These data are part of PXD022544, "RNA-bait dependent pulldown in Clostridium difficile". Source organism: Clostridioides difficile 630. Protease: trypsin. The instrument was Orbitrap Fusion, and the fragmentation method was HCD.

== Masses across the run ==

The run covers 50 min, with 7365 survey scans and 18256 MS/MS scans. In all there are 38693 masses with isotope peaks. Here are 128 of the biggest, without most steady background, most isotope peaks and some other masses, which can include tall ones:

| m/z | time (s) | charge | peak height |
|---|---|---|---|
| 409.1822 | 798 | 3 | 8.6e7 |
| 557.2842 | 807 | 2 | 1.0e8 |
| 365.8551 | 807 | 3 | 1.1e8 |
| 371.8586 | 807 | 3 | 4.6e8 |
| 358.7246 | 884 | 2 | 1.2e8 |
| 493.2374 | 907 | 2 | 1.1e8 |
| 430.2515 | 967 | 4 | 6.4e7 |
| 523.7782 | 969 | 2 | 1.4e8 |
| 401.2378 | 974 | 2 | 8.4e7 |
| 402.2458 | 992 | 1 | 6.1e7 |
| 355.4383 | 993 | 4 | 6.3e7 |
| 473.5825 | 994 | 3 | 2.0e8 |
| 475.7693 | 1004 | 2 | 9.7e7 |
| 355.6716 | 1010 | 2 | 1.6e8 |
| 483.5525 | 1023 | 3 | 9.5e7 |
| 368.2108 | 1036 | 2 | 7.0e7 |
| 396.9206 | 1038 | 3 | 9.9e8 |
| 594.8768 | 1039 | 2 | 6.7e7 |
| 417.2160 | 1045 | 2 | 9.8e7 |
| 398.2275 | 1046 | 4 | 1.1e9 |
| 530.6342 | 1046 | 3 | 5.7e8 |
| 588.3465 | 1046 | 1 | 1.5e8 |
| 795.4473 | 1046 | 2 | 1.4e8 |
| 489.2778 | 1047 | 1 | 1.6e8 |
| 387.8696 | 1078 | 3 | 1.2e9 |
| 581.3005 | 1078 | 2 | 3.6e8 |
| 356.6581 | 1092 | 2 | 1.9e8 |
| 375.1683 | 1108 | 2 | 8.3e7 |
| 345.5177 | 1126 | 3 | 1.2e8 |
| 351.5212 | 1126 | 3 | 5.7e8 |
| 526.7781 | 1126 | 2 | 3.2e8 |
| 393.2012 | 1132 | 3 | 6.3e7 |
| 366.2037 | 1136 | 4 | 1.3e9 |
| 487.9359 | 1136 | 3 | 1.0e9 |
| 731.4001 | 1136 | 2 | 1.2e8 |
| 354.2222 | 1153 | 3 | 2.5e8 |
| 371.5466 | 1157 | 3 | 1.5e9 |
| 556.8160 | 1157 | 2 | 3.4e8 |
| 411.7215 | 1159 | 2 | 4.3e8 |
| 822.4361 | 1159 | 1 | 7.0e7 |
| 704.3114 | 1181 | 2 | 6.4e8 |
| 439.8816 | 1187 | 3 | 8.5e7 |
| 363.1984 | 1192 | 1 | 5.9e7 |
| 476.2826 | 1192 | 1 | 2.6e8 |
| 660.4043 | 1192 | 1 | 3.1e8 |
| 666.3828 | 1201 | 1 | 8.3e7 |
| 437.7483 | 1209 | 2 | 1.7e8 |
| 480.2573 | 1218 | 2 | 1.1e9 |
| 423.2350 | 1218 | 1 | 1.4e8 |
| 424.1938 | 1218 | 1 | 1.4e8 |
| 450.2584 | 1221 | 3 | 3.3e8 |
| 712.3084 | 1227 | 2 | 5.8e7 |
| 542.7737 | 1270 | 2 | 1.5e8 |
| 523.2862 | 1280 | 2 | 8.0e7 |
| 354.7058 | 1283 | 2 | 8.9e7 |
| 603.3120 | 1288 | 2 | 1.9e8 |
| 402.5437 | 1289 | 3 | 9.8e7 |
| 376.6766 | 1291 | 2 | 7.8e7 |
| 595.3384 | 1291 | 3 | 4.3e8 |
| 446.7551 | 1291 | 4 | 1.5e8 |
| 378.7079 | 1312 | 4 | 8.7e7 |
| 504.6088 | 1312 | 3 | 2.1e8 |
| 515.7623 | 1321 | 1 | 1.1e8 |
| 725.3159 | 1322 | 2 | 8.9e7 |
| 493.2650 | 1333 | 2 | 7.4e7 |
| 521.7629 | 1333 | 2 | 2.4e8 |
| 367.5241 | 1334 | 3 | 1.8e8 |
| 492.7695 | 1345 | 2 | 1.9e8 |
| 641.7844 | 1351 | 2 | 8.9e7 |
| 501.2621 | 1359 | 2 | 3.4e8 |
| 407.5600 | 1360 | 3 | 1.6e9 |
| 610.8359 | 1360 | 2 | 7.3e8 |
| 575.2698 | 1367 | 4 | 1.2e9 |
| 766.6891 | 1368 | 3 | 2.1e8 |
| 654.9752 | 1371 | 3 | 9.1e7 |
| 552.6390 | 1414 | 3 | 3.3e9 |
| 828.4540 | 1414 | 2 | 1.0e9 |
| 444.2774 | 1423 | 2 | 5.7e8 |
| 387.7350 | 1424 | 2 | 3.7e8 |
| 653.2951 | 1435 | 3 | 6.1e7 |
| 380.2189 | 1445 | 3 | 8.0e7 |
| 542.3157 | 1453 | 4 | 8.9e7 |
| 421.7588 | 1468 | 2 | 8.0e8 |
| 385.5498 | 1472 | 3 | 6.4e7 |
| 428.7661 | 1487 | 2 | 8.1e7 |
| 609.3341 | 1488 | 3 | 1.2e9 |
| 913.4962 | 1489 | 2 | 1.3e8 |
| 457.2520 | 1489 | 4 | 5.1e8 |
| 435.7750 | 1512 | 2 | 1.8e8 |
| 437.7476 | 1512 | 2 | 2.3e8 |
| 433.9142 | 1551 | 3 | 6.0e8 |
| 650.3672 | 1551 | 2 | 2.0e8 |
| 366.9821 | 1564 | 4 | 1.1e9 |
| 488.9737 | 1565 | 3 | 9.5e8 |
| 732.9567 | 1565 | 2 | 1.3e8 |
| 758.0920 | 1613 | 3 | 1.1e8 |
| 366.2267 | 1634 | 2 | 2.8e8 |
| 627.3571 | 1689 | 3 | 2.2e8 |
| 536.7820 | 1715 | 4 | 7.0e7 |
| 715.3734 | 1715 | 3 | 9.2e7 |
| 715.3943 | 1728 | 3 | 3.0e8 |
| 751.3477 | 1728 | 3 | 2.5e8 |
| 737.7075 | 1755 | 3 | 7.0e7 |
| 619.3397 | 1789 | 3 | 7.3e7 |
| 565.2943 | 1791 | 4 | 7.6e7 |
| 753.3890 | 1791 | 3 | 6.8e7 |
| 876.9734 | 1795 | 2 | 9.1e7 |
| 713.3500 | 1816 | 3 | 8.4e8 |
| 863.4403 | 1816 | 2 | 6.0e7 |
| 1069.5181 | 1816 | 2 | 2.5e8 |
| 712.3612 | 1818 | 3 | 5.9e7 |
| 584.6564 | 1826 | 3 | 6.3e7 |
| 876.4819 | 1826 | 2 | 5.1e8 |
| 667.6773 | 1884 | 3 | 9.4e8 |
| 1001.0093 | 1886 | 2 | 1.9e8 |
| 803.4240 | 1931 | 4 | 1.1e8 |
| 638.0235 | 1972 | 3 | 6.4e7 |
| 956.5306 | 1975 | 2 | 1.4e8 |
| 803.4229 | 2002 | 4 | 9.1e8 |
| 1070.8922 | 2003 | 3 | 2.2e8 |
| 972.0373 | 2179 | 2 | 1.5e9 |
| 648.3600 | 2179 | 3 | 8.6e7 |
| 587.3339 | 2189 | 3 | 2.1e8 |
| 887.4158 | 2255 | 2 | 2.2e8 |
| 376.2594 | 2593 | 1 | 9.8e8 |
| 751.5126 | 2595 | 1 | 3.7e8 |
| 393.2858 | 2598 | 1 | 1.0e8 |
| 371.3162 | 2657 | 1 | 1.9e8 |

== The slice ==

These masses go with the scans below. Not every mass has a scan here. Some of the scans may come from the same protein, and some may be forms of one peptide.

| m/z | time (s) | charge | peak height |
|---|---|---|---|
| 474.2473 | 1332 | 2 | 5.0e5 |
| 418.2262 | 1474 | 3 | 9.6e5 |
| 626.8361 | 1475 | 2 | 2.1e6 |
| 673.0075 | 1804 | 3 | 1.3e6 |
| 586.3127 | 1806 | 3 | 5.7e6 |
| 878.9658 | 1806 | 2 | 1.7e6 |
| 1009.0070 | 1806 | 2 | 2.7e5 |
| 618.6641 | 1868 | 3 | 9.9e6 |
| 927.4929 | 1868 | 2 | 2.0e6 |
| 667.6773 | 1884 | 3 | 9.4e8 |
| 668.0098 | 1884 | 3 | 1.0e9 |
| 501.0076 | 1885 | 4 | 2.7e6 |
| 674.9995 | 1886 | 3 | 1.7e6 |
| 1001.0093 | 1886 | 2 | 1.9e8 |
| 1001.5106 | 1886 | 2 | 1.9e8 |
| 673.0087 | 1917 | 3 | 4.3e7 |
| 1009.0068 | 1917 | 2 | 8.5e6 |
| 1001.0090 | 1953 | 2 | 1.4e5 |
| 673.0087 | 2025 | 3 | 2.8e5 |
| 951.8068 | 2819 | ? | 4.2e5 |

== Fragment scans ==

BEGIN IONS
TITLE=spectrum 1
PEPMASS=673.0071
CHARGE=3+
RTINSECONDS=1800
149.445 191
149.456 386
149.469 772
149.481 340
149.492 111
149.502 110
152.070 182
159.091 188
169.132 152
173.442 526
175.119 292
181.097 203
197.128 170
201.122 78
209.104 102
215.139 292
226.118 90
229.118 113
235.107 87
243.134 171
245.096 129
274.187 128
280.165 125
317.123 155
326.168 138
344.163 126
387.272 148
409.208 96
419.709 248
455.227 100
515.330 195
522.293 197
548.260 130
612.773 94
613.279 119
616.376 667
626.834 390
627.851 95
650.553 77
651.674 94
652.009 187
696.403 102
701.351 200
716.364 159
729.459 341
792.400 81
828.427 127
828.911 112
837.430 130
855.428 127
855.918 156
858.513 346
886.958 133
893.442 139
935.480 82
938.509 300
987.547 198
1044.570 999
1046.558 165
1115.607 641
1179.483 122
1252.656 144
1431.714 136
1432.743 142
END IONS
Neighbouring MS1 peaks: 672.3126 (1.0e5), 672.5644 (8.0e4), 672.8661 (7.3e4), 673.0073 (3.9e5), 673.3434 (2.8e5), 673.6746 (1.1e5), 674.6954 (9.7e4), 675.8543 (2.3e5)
Interpretation: unassigned

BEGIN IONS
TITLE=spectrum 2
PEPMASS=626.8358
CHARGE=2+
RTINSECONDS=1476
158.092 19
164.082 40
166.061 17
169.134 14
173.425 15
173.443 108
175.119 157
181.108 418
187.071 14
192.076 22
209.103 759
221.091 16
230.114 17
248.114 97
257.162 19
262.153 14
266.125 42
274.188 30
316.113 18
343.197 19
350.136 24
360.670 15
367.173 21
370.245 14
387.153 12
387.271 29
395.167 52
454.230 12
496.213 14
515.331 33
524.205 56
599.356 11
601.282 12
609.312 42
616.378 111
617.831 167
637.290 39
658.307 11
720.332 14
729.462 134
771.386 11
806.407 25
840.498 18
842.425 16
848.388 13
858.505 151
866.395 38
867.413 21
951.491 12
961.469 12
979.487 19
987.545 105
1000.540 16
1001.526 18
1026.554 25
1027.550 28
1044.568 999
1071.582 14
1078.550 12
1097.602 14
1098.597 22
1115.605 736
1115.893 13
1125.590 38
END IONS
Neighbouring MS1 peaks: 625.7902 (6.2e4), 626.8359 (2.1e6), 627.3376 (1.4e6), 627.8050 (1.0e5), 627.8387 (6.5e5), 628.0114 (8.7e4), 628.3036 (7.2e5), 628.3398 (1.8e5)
Interpretation: HAGEEITQLVR
Estimated confidence: 99%
From: Polyribonucleotide nucleotidyltransferase (pnp, Q18BI4)
Ions assigned:
158.092,y1-NH3+
175.119,y1+
181.108,a2+
187.071,internal-GE
209.103,b2+
230.114,internal-TQ
248.114,b3-H2O+
257.162,y2-NH3+
266.125,b3+
274.188,y2+
316.113,internal-GEE
343.197,internal-ITQ
360.670,b7-H2O++
367.173,a4+
370.245,y3-NH3+
387.153,internal-AGEE
387.271,y3+
395.167,b4+
496.213,a5+
515.331,y4+
524.205,b5+
599.356,y5-NH3+
616.378,y5+
617.831,precursor-H2O++
637.290,b6+
720.332,b7-H2O+
729.462,y6+
840.498,y7-H2O+
848.388,b8-H2O+
858.505,y7+
866.395,b8+
951.491,a9+
961.469,b9-H2O+
979.487,b9+
987.545,y8+
1026.554,y9-H2O+
1027.550,y9-NH3+
1044.568,y9+
1078.550,b10+
1097.602,y10-H2O+
1115.605,y10+

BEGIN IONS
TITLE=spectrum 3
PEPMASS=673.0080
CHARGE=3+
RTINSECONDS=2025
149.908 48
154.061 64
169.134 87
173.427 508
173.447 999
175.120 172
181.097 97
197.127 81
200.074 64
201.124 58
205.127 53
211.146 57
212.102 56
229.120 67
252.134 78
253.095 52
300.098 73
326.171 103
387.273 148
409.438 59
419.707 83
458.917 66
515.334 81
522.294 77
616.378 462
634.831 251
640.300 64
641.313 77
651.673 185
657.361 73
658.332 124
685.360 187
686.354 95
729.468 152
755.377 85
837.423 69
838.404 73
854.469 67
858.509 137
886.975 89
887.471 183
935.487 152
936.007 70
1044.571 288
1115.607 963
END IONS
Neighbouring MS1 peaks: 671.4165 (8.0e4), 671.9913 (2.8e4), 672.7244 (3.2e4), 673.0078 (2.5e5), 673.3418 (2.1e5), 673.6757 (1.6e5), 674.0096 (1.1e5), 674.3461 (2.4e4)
Against scan 2, this peptide measures about 764.35 Da heavier. Shared peaks include that scan's y1+, y3+, y4+, y5+, y6+, y7+, y9+ and y10+.
Interpretation: M[+15.9949]PVELYH[+15.9949]AGEEITQLVR
Estimated confidence: 85%
From: Polyribonucleotide nucleotidyltransferase (pnp, Q18BI4)
Ions assigned:
169.134,internal-PV-CO
175.120,y1+
181.097,b2-CH4SO+
197.127,internal-PV
201.124,internal-VE-CO
229.120,internal-VE
326.171,internal-PVE
387.273,y3+
515.334,y4+
522.294,b5-CH4SO+
616.378,y5+
634.831,y11++
651.673,precursor-CH4SO+++
685.360,b6-CH4SO+
729.468,y6+
755.377,internal-PVELYH[+15.9949]
837.423,y14++
858.509,y7+
886.975,y15++
887.471,y15++ iso1
935.487,y16++
1044.571,y9+
1115.607,y10+

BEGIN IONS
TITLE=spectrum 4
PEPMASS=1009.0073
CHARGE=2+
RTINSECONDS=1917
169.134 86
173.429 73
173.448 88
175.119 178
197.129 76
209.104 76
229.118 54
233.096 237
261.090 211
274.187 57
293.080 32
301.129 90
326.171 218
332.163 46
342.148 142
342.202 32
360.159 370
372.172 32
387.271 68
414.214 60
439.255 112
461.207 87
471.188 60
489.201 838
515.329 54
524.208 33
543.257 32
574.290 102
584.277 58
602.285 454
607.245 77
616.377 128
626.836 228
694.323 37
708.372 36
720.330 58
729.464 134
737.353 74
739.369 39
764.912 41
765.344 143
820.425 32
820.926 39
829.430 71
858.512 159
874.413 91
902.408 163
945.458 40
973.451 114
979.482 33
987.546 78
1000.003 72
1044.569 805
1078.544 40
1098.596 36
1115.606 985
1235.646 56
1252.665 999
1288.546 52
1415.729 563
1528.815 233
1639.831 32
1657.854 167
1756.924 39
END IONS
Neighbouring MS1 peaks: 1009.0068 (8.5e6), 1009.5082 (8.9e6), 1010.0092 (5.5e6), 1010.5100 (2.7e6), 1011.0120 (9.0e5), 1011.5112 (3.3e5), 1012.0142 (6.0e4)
The same neutral mass as scan 3, at another charge, but 2 min earlier. A modification may sit on another residue here, which would move the fragments between the two sites. Shared peaks include scan 3's y1+, y3+, y4+, y5+, y6+, y7+, y9+ and y10+.
Interpretation: M[+31.9898]PVELYHAGEEITQLVR
Estimated confidence: 90%
From: Polyribonucleotide nucleotidyltransferase (pnp, Q18BI4)
Ions assigned:
169.134,internal-PV-CO
175.119,y1+
197.129,internal-PV
209.104,internal-HA
229.118,internal-VE
233.096,a2+
261.090,b2+
274.187,y2+
301.129,internal-YH
326.171,internal-PVE
332.163,a3+
342.148,b3-H2O+
342.202,internal-VEL
360.159,b3+
387.271,y3+
414.214,internal-LYH
439.255,internal-PVEL
461.207,a4+
471.188,b4-H2O+
489.201,b4+
515.329,y4+
543.257,internal-ELYH
574.290,a5+
584.277,b5-H2O+
602.285,b5+
616.377,y5+
626.836,y11++
708.372,y12++
729.464,y6+
737.353,a6+
764.912,y13++
765.344,b6+
820.425,y14-H2O++
820.926,y14-H2O++ iso1
829.430,y14++
858.512,y7+
874.413,a7+
902.408,b7+
973.451,b8+
987.546,y8+
1000.003,precursor-H2O++
1044.569,y9+
1115.606,y10+
1235.646,y11-NH3+
1252.665,y11+
1288.546,b11+
1415.729,y12+
1528.815,y13+
1639.831,y14-H2O+
1657.854,y14+
1756.924,y15+

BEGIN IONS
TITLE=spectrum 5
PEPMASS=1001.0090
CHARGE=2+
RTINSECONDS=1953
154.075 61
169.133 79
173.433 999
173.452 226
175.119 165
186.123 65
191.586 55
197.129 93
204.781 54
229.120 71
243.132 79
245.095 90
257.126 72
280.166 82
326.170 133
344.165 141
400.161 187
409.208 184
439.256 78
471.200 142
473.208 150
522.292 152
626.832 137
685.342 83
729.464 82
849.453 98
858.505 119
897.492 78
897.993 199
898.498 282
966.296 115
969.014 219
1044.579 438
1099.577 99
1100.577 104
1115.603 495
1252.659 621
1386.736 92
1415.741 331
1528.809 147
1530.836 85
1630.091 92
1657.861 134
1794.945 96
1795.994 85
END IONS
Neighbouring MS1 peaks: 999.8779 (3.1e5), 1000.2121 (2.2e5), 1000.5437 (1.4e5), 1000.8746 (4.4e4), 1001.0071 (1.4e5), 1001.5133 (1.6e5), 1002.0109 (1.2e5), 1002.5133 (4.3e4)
Compared with scan 3, this peptide measures about 16.00 Da lighter. Shared peaks include that scan's y1+, y6+, y7+, y9+ and y10+. Shifted by that mass, divided by the ion's charge: scan 3's y11++ to 626.832.
Interpretation: M[+15.9949]PVELYHAGEEITQLVR
Estimated confidence: 99%
From: Polyribonucleotide nucleotidyltransferase (pnp, Q18BI4)
Ions assigned:
169.133,internal-PV-CO
175.119,y1+
197.129,internal-PV
229.120,internal-VE
243.132,internal-EL
245.095,b2+
280.166,b3-CH4SO+
326.170,internal-PVE
344.165,b3+
409.208,b4-CH4SO+
439.256,internal-PVEL
473.208,b4+
522.292,b5-CH4SO+
626.832,y11++
729.464,y6+
858.505,y7+
969.014,precursor-CH4SO++
1044.579,y9+
1115.603,y10+
1252.659,y11+
1415.741,y12+
1528.809,y13+
1657.861,y14+

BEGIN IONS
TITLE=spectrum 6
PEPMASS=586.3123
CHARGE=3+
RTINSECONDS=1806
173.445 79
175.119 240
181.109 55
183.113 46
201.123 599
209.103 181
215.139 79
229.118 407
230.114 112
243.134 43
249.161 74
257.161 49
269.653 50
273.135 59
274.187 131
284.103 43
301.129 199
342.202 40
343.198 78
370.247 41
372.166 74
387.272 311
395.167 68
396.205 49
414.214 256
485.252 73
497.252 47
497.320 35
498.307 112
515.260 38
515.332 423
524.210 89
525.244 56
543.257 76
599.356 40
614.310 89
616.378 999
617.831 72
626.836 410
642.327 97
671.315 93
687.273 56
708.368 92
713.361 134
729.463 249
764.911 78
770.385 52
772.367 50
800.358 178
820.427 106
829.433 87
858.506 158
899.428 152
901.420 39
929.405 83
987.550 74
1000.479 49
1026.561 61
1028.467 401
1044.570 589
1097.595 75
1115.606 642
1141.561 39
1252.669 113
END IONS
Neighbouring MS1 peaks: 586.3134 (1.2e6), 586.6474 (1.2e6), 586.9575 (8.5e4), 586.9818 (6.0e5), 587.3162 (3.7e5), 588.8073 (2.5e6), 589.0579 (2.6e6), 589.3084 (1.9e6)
Compared with scan 2, this peptide measures about 504.26 Da heavier. Recurring here: scan 2's y3+, y4+, y5+, y6+, y7+, y8+, y9+ and y10+. Shifted by that mass: that scan's b2+ to 713.361 (b6+ here), b3+ to 770.385 (b7+ here), b4+ to 899.428 (b8+ here), b5+ to 1028.467 (b9+ here), b6+ to 1141.561 (b10+ here).
Interpretation: VELYHAGEEITQLVR
Estimated confidence: 99%
From: Polyribonucleotide nucleotidyltransferase (pnp, Q18BI4)
Ions assigned:
175.119,y1+
181.109,internal-HA-CO
201.123,a2+
209.103,internal-HA
215.139,internal-IT
229.118,b2+
230.114,internal-TQ
243.134,internal-EL
257.161,y2-NH3+
273.135,internal-YH-CO
274.187,y2+
301.129,internal-YH
342.202,b3+
343.198,internal-ITQ
370.247,y3-NH3+
372.166,internal-YHA
387.272,y3+
395.167,internal-HAGE
414.214,internal-LYH
485.252,internal-LYHA
497.320,y4-H2O+
498.307,y4-NH3+
515.332,y4+
543.257,internal-ELYH
599.356,y5-NH3+
616.378,y5+
617.831,y11-H2O++
626.836,y11++
642.327,b5+
708.368,y12++
713.361,b6+
729.463,y6+
764.911,y13++
770.385,b7+
820.427,y14-H2O++
829.433,y14++
858.506,y7+
899.428,b8+
987.550,y8+
1000.479,a9+
1026.561,y9-H2O+
1028.467,b9+
1044.570,y9+
1097.595,y10-H2O+
1115.606,y10+
1141.561,b10+
1252.669,y11+

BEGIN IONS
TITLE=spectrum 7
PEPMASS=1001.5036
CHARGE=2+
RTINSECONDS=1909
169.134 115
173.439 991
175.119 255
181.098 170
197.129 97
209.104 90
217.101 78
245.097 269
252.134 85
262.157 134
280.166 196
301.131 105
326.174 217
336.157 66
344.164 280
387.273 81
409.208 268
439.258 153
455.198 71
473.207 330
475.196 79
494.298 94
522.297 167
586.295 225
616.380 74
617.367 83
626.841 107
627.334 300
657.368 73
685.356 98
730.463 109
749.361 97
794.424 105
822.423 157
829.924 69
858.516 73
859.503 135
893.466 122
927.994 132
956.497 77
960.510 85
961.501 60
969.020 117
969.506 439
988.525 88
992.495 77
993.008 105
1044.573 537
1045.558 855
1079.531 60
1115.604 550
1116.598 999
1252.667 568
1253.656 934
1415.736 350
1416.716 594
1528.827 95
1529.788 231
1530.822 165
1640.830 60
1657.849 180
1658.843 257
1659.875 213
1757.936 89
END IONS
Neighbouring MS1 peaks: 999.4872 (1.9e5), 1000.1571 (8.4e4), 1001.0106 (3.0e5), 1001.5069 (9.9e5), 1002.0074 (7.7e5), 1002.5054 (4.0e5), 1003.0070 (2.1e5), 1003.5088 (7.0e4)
Relative to scan 5, the neutral mass is about 0.99 Da heavier. The peaks in common include that scan's b2+, b3+, b4+ and y1+. Moved by the same mass: scan 5's y6+ to 730.463, y7+ to 859.503, y9+ to 1045.558, y10+ to 1116.598, y11+ to 1253.656.
Interpretation: M[+15.9949]PVELYHAGEEITQ[+0.9840]LVR
Estimated confidence: 95%
From: Polyribonucleotide nucleotidyltransferase (pnp, Q18BI4)
Ions assigned:
169.134,internal-PV-CO
175.119,y1+
181.098,b2-CH4SO+
197.129,internal-PV
209.104,internal-HA
217.101,a2+
245.097,b2+
280.166,b3-CH4SO+
301.131,internal-YH
326.174,internal-PVE
344.164,b3+
387.273,y3+
409.208,b4-CH4SO+
439.258,internal-PVEL
455.198,b4-H2O+
473.207,b4+
522.297,b5-CH4SO+
586.295,b5+
617.367,y5+
627.334,y11++
685.356,b6-CH4SO+
730.463,y6+
749.361,b6+
822.423,b7-CH4SO+
829.924,y14++
859.503,y7+
927.994,y16++
969.506,precursor-CH4SO++
988.525,y8+
992.495,precursor-H2O++
993.008,precursor-NH3++
1045.558,y9+
1116.598,y10+
1253.656,y11+
1416.716,y12+
1529.788,y13+
1640.830,y14-H2O+
1658.843,y14+
1757.936,y15+

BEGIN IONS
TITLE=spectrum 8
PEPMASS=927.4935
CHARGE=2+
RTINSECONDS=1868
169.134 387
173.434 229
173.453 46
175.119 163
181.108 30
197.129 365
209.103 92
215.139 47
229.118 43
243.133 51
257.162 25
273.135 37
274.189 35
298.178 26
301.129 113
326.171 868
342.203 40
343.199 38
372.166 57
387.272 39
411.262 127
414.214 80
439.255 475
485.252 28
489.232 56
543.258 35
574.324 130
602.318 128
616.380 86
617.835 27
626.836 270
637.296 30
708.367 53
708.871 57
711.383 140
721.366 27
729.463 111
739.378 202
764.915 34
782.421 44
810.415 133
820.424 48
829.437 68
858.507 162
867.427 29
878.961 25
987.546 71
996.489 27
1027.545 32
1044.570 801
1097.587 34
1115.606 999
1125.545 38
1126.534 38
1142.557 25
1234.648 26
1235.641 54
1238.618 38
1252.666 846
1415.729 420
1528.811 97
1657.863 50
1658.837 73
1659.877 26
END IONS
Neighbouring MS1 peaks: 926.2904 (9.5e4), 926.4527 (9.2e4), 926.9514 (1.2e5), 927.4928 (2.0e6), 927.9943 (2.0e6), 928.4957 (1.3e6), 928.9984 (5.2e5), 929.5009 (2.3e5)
Compared with scan 6, this peptide measures about 97.06 Da heavier. Shared peaks include scan 6's y8+, y9+, y10+, y11+, y11++, y12++, y13++ and y14++. Shifted by that mass: that scan's b2+ to 326.171 (b3+ here), b3+ to 439.255 (b4+ here), b5+ to 739.378 (b6+ here), b6+ to 810.415 (b7+ here), b8+ to 996.489 (b9+ here).
Interpretation: PVELYHAGEEITQLVR
Estimated confidence: 99%
From: Polyribonucleotide nucleotidyltransferase (pnp, Q18BI4)
Ions assigned:
169.134,a2+
175.119,y1+
181.108,internal-HA-CO
197.129,b2+
209.103,internal-HA
215.139,internal-IT
229.118,internal-VE
243.133,internal-EL
257.162,y2-NH3+
273.135,internal-YH-CO
274.189,y2+
298.178,a3+
301.129,internal-YH
326.171,b3+
342.203,internal-VEL
343.199,internal-ITQ
372.166,internal-YHA
387.272,y3+
411.262,a4+
414.214,internal-LYH
439.255,b4+
485.252,internal-LYHA
543.258,internal-ELYH
574.324,a5+
602.318,b5+
616.380,y5+
617.835,y11-H2O++
626.836,y11++
708.367,y12++
708.871,y12++ iso1
711.383,a6+
721.366,b6-H2O+
729.463,y6+
739.378,b6+
764.915,y13++
782.421,a7+
810.415,b7+
820.424,y14-H2O++
829.437,y14++
858.507,y7+
878.961,y15++
987.546,y8+
996.489,b9+
1027.545,y9-NH3+
1044.570,y9+
1097.587,y10-H2O+
1115.606,y10+
1234.648,y11-H2O+
1235.641,y11-NH3+
1238.618,b11+
1252.666,y11+
1415.729,y12+
1528.811,y13+
1657.863,y14+

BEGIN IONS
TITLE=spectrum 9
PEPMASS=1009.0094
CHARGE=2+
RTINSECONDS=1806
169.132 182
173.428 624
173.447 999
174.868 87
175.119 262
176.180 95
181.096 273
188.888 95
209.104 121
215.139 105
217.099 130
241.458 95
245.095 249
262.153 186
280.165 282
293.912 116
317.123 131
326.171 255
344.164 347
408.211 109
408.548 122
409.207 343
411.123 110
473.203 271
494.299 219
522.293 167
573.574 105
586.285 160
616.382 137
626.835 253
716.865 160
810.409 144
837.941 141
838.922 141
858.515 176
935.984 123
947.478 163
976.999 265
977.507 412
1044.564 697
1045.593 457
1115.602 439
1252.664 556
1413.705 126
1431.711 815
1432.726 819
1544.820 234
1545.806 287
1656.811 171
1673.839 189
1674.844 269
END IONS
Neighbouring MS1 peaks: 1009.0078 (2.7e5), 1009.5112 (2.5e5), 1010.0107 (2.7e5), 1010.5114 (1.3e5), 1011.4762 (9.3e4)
Interpretation: unidentified

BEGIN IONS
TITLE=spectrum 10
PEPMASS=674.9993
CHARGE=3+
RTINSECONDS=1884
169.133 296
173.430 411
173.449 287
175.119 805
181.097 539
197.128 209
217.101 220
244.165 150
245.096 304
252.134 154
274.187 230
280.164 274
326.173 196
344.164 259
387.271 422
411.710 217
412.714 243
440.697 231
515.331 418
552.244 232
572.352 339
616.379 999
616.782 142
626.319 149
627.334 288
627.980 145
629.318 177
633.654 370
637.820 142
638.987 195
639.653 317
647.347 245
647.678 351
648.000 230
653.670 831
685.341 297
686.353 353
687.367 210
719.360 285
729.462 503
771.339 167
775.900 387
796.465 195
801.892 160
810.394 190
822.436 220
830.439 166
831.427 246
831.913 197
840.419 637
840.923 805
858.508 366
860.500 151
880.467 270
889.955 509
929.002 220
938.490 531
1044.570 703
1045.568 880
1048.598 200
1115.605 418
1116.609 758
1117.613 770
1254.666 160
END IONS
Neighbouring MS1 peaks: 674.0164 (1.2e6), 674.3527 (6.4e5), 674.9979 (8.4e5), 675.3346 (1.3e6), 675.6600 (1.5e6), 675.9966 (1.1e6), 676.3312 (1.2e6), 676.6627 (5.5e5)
Interpretation: unknown

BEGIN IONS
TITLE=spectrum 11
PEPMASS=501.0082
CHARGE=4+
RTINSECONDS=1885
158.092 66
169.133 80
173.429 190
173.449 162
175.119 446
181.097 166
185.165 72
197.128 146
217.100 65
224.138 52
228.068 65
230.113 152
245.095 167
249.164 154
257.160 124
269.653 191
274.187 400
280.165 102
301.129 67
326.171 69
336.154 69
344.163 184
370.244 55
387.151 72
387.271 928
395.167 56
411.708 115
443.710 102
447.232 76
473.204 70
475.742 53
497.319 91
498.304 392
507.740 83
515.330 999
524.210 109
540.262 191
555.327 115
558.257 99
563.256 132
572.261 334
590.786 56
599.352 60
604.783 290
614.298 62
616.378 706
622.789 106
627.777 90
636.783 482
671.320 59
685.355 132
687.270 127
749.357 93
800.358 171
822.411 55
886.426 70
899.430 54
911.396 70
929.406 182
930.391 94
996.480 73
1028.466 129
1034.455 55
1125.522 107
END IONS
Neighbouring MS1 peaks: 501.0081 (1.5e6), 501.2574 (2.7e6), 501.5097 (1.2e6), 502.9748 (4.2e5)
The same neutral mass as scan 5, at another charge. The peaks in common include scan 5's b2+, b3+, b4+ and y1+.
Interpretation: M[+15.9949]PVELYHAGEEITQLVR
Estimated confidence: 99%
From: Polyribonucleotide nucleotidyltransferase (pnp, Q18BI4)
Ions assigned:
158.092,y1-NH3+
169.133,internal-PV-CO
175.119,y1+
181.097,b2-CH4SO+
197.128,internal-PV
217.100,a2+
230.113,internal-TQ
245.095,b2+
257.160,y2-NH3+
274.187,y2+
280.165,b3-CH4SO+
301.129,internal-YH
326.171,internal-PVE
344.163,b3+
370.244,y3-NH3+
387.151,internal-AGEE
387.271,y3+
395.167,internal-HAGE
443.710,b7++
473.204,b4+
497.319,y4-H2O+
498.304,y4-NH3+
507.740,b9++
515.330,y4+
563.256,b10-H2O++
572.261,b10++
599.352,y5-NH3+
616.378,y5+
627.777,b11-H2O++
636.783,b11++
685.355,b6-CH4SO+
749.357,b6+
822.411,b7-CH4SO+

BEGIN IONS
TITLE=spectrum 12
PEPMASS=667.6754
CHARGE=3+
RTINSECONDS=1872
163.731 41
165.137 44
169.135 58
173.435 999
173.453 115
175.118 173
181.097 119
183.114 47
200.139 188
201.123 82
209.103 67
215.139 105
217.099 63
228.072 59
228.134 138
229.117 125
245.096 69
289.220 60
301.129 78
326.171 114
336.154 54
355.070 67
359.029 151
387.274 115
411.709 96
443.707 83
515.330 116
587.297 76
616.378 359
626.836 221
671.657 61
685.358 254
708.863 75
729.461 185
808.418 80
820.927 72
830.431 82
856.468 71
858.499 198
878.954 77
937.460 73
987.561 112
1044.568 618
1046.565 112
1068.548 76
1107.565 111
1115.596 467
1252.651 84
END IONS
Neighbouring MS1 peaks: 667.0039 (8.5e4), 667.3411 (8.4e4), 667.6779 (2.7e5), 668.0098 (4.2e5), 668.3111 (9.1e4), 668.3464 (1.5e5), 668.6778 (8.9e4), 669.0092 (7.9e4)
Same neutral mass as scan 11, at another charge and at about the same time. Recurring here: that scan's b2+, b7++, y1+, y3+, y4+ and y5+.
Interpretation: M[+15.9949]PVELYHAGEEITQLVR
Estimated confidence: 99%
From: Polyribonucleotide nucleotidyltransferase (pnp, Q18BI4)
Ions assigned:
175.118,y1+
181.097,b2-CH4SO+
201.123,internal-VE-CO
209.103,internal-HA
215.139,internal-IT
217.099,a2+
229.117,internal-VE
245.096,b2+
301.129,internal-YH
326.171,internal-PVE
387.274,y3+
443.707,b7++
515.330,y4+
616.378,y5+
626.836,y11++
685.358,b6-CH4SO+
729.461,y6+
820.927,y14-NH3++
858.499,y7+
878.954,y15++
987.561,y8+
1044.568,y9+
1115.596,y10+
1252.651,y11+

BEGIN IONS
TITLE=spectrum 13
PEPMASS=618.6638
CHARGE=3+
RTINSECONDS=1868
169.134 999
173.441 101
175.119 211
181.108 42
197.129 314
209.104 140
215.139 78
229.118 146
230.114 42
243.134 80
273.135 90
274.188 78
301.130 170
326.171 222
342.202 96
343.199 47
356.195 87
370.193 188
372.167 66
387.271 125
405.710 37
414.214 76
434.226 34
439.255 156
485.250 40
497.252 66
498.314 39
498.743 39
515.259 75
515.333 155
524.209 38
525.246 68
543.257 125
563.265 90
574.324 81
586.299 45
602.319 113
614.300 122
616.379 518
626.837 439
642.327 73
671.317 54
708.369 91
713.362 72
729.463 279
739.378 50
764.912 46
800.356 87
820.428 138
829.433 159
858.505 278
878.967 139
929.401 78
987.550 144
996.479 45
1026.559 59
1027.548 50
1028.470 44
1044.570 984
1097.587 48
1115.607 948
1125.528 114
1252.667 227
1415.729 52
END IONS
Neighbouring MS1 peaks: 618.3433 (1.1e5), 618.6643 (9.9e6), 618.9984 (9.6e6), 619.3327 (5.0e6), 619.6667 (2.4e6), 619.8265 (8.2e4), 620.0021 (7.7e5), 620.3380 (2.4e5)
The same neutral mass as scan 8, in a different charge state and at about the same time. The peaks in common include scan 8's y10+, y11+, y11++, y12+, y12++, y13++, y14++ and y15++.
Interpretation: PVELYHAGEEITQLVR
Estimated confidence: 99%
From: Polyribonucleotide nucleotidyltransferase (pnp, Q18BI4)
Ions assigned:
169.134,a2+
175.119,y1+
181.108,internal-HA-CO
197.129,b2+
209.104,internal-HA
215.139,internal-IT
229.118,internal-VE
230.114,internal-TQ
243.134,internal-EL
273.135,internal-YH-CO
274.188,y2+
301.130,internal-YH
326.171,b3+
342.202,internal-VEL
343.199,internal-ITQ
370.193,b6++
372.167,internal-YHA
387.271,y3+
405.710,b7++
414.214,internal-LYH
434.226,b8++
439.255,b4+
485.250,internal-LYHA
498.743,b9++
515.333,y4+
543.257,internal-ELYH
563.265,b10++
574.324,a5+
602.319,b5+
616.379,y5+
626.837,y11++
708.369,y12++
729.463,y6+
739.378,b6+
764.912,y13++
820.428,y14-H2O++
829.433,y14++
858.505,y7+
878.967,y15++
987.550,y8+
996.479,b9+
1026.559,y9-H2O+
1027.548,y9-NH3+
1044.570,y9+
1097.587,y10-H2O+
1115.607,y10+
1125.528,b10+
1252.667,y11+
1415.729,y12+

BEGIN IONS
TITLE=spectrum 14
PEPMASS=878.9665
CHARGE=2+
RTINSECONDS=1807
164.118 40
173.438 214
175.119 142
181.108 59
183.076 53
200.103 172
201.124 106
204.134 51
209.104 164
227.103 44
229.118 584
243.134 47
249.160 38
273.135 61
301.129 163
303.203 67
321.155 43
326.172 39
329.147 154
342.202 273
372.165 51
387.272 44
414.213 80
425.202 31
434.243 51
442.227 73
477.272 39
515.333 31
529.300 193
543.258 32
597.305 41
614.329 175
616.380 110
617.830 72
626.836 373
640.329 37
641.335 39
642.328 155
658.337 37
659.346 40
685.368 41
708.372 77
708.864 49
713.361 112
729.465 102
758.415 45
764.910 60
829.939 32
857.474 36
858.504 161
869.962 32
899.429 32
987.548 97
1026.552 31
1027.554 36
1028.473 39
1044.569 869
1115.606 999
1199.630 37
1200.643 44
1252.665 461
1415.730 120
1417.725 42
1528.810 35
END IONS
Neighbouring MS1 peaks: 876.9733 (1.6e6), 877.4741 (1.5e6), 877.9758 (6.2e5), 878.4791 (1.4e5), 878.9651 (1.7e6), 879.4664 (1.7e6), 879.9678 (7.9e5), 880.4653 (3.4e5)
Same neutral mass as scan 6, in a different charge state and at about the same time. The peaks in common include that scan's y7+, y8+, y9+, y10+, y11+, y11++, y12++ and y13++.
Interpretation: VELYHAGEEITQLVR
Estimated confidence: 99%
From: Polyribonucleotide nucleotidyltransferase (pnp, Q18BI4)
Ions assigned:
175.119,y1+
181.108,internal-HA-CO
201.124,a2+
209.104,internal-HA
229.118,b2+
243.134,internal-EL
273.135,internal-YH-CO
301.129,internal-YH
342.202,b3+
372.165,internal-YHA
387.272,y3+
414.213,internal-LYH
515.333,y4+
543.258,internal-ELYH
614.329,a5+
616.380,y5+
617.830,y11-H2O++
626.836,y11++
642.328,b5+
685.368,a6+
708.372,y12++
713.361,b6+
729.465,y6+
764.910,y13++
858.504,y7+
869.962,precursor-H2O++
899.429,b8+
987.548,y8+
1026.552,y9-H2O+
1027.554,y9-H2O+ iso1
1028.473,b9+
1044.569,y9+
1115.606,y10+
1252.665,y11+
1415.730,y12+
1528.810,y13+

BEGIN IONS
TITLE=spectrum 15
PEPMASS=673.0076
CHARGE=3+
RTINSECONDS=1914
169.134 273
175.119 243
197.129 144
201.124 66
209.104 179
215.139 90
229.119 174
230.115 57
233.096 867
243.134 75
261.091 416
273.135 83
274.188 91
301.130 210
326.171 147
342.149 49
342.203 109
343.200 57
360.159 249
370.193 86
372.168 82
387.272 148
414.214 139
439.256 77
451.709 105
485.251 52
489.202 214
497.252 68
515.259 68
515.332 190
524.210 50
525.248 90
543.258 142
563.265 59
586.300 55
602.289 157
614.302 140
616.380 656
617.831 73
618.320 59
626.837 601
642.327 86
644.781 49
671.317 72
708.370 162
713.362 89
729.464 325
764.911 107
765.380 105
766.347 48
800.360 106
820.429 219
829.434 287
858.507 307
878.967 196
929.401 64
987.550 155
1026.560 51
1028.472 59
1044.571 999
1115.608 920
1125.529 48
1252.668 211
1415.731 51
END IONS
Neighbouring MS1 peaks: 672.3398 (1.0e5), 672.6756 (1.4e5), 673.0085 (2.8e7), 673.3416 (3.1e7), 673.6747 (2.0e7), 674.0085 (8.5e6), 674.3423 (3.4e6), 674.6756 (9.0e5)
Same neutral mass as scan 4, in a different charge state and at about the same time. Shared peaks include scan 4's y9+, y10+, y11+, y11++, y12+, y12++, y13++ and y14++.
Interpretation: M[+31.9898]PVELYHAGEEITQLVR
Estimated confidence: 90%
From: Polyribonucleotide nucleotidyltransferase (pnp, Q18BI4)
Ions assigned:
169.134,internal-PV-CO
175.119,y1+
197.129,internal-PV
201.124,internal-VE-CO
209.104,internal-HA
215.139,internal-IT
229.119,internal-VE
230.115,internal-TQ
233.096,a2+
243.134,internal-EL
261.091,b2+
273.135,internal-YH-CO
274.188,y2+
301.130,internal-YH
326.171,internal-PVE
342.149,b3-H2O+
342.203,internal-VEL
343.200,internal-ITQ
360.159,b3+
372.168,internal-YHA
387.272,y3+
414.214,internal-LYH
439.256,internal-PVEL
451.709,b7++
485.251,internal-LYHA
489.202,b4+
515.332,y4+
543.258,internal-ELYH
602.289,b5+
616.380,y5+
617.831,y11-H2O++
618.320,y11-NH3++
626.837,y11++
644.781,b11++
708.370,y12++
729.464,y6+
764.911,y13++
820.429,y14-H2O++
829.434,y14++
858.507,y7+
878.967,y15++
987.550,y8+
1026.560,y9-H2O+
1044.571,y9+
1115.608,y10+
1252.668,y11+
1415.731,y12+

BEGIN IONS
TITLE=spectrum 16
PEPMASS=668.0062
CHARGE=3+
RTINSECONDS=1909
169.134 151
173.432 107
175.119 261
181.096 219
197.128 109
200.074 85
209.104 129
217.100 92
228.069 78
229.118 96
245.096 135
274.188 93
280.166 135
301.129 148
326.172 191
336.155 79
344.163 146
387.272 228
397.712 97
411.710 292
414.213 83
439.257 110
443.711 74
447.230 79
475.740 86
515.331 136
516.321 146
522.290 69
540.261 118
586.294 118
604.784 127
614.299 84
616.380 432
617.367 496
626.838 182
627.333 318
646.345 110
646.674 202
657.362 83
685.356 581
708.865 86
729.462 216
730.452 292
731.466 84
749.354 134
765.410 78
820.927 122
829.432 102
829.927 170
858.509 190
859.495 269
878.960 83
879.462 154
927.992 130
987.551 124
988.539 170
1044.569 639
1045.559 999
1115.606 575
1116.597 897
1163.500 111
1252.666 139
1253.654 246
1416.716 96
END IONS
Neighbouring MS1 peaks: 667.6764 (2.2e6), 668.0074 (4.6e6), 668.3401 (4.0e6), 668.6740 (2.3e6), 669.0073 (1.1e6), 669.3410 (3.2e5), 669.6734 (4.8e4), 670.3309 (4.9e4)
The same neutral mass as scan 7, at another charge and at about the same time. Shared peaks include that scan's y8+, y9+, y10+, y11+, y11++, y12+, y14++ and y16++.
Interpretation: M[+15.9949]PVELYHAGEEITQ[+0.9840]LVR
Estimated confidence: 90%
From: Polyribonucleotide nucleotidyltransferase (pnp, Q18BI4)
Ions assigned:
169.134,internal-PV-CO
175.119,y1+
181.096,b2-CH4SO+
197.128,internal-PV
209.104,internal-HA
217.100,a2+
229.118,internal-VE
245.096,b2+
274.188,y2+
280.166,b3-CH4SO+
301.129,internal-YH
326.172,internal-PVE
344.163,b3+
387.272,y3+
414.213,internal-LYH
439.257,internal-PVEL
443.711,b7++
516.321,y4+
586.294,b5+
617.367,y5+
627.333,y11++
646.674,precursor-CH4SO+++
685.356,b6-CH4SO+
708.865,y12++
730.452,y6+
749.354,b6+
765.410,y13++
820.927,y14-H2O++
829.927,y14++
859.495,y7+
879.462,y15++
927.992,y16++
988.539,y8+
1045.559,y9+
1116.597,y10+
1253.654,y11+
1416.716,y12+

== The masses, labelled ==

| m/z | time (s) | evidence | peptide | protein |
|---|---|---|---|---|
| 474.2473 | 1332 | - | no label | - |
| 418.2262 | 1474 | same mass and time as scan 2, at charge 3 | HAGEEITQLVR | pnp |
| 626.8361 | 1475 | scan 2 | HAGEEITQLVR | pnp |
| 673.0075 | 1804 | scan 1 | no label | - |
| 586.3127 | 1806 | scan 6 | VELYHAGEEITQLVR | pnp |
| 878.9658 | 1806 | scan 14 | VELYHAGEEITQLVR | pnp |
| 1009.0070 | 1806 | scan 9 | no label | - |
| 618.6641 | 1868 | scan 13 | PVELYHAGEEITQLVR | pnp |
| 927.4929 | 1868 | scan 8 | PVELYHAGEEITQLVR | pnp |
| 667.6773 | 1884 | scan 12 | M[+15.9949]PVELYHAGEEITQLVR | pnp |
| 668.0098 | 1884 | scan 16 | M[+15.9949]PVELYHAGEEITQ[+0.9840]LVR | pnp |
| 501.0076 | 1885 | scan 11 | M[+15.9949]PVELYHAGEEITQLVR | pnp |
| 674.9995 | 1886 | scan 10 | no label | - |
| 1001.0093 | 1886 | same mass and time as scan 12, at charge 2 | M[+15.9949]PVELYHAGEEITQLVR | pnp |
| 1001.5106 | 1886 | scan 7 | M[+15.9949]PVELYHAGEEITQ[+0.9840]LVR | pnp |
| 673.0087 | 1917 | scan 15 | M[+31.9898]PVELYHAGEEITQLVR | pnp |
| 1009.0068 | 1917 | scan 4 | M[+31.9898]PVELYHAGEEITQLVR | pnp |
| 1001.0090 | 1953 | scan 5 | M[+15.9949]PVELYHAGEEITQLVR | pnp |
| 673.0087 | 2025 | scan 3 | M[+15.9949]PVELYH[+15.9949]AGEEITQLVR | pnp |
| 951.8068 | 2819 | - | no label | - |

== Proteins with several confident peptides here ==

- Scans 2, 3, 4, 5, 6, 7, 8, 11, 12, 13, 14, 15 and 16: 4 peptides of Polyribonucleotide nucleotidyltransferase (pnp, Q18BI4). These scans cover residues 231-247 of its 703 residues.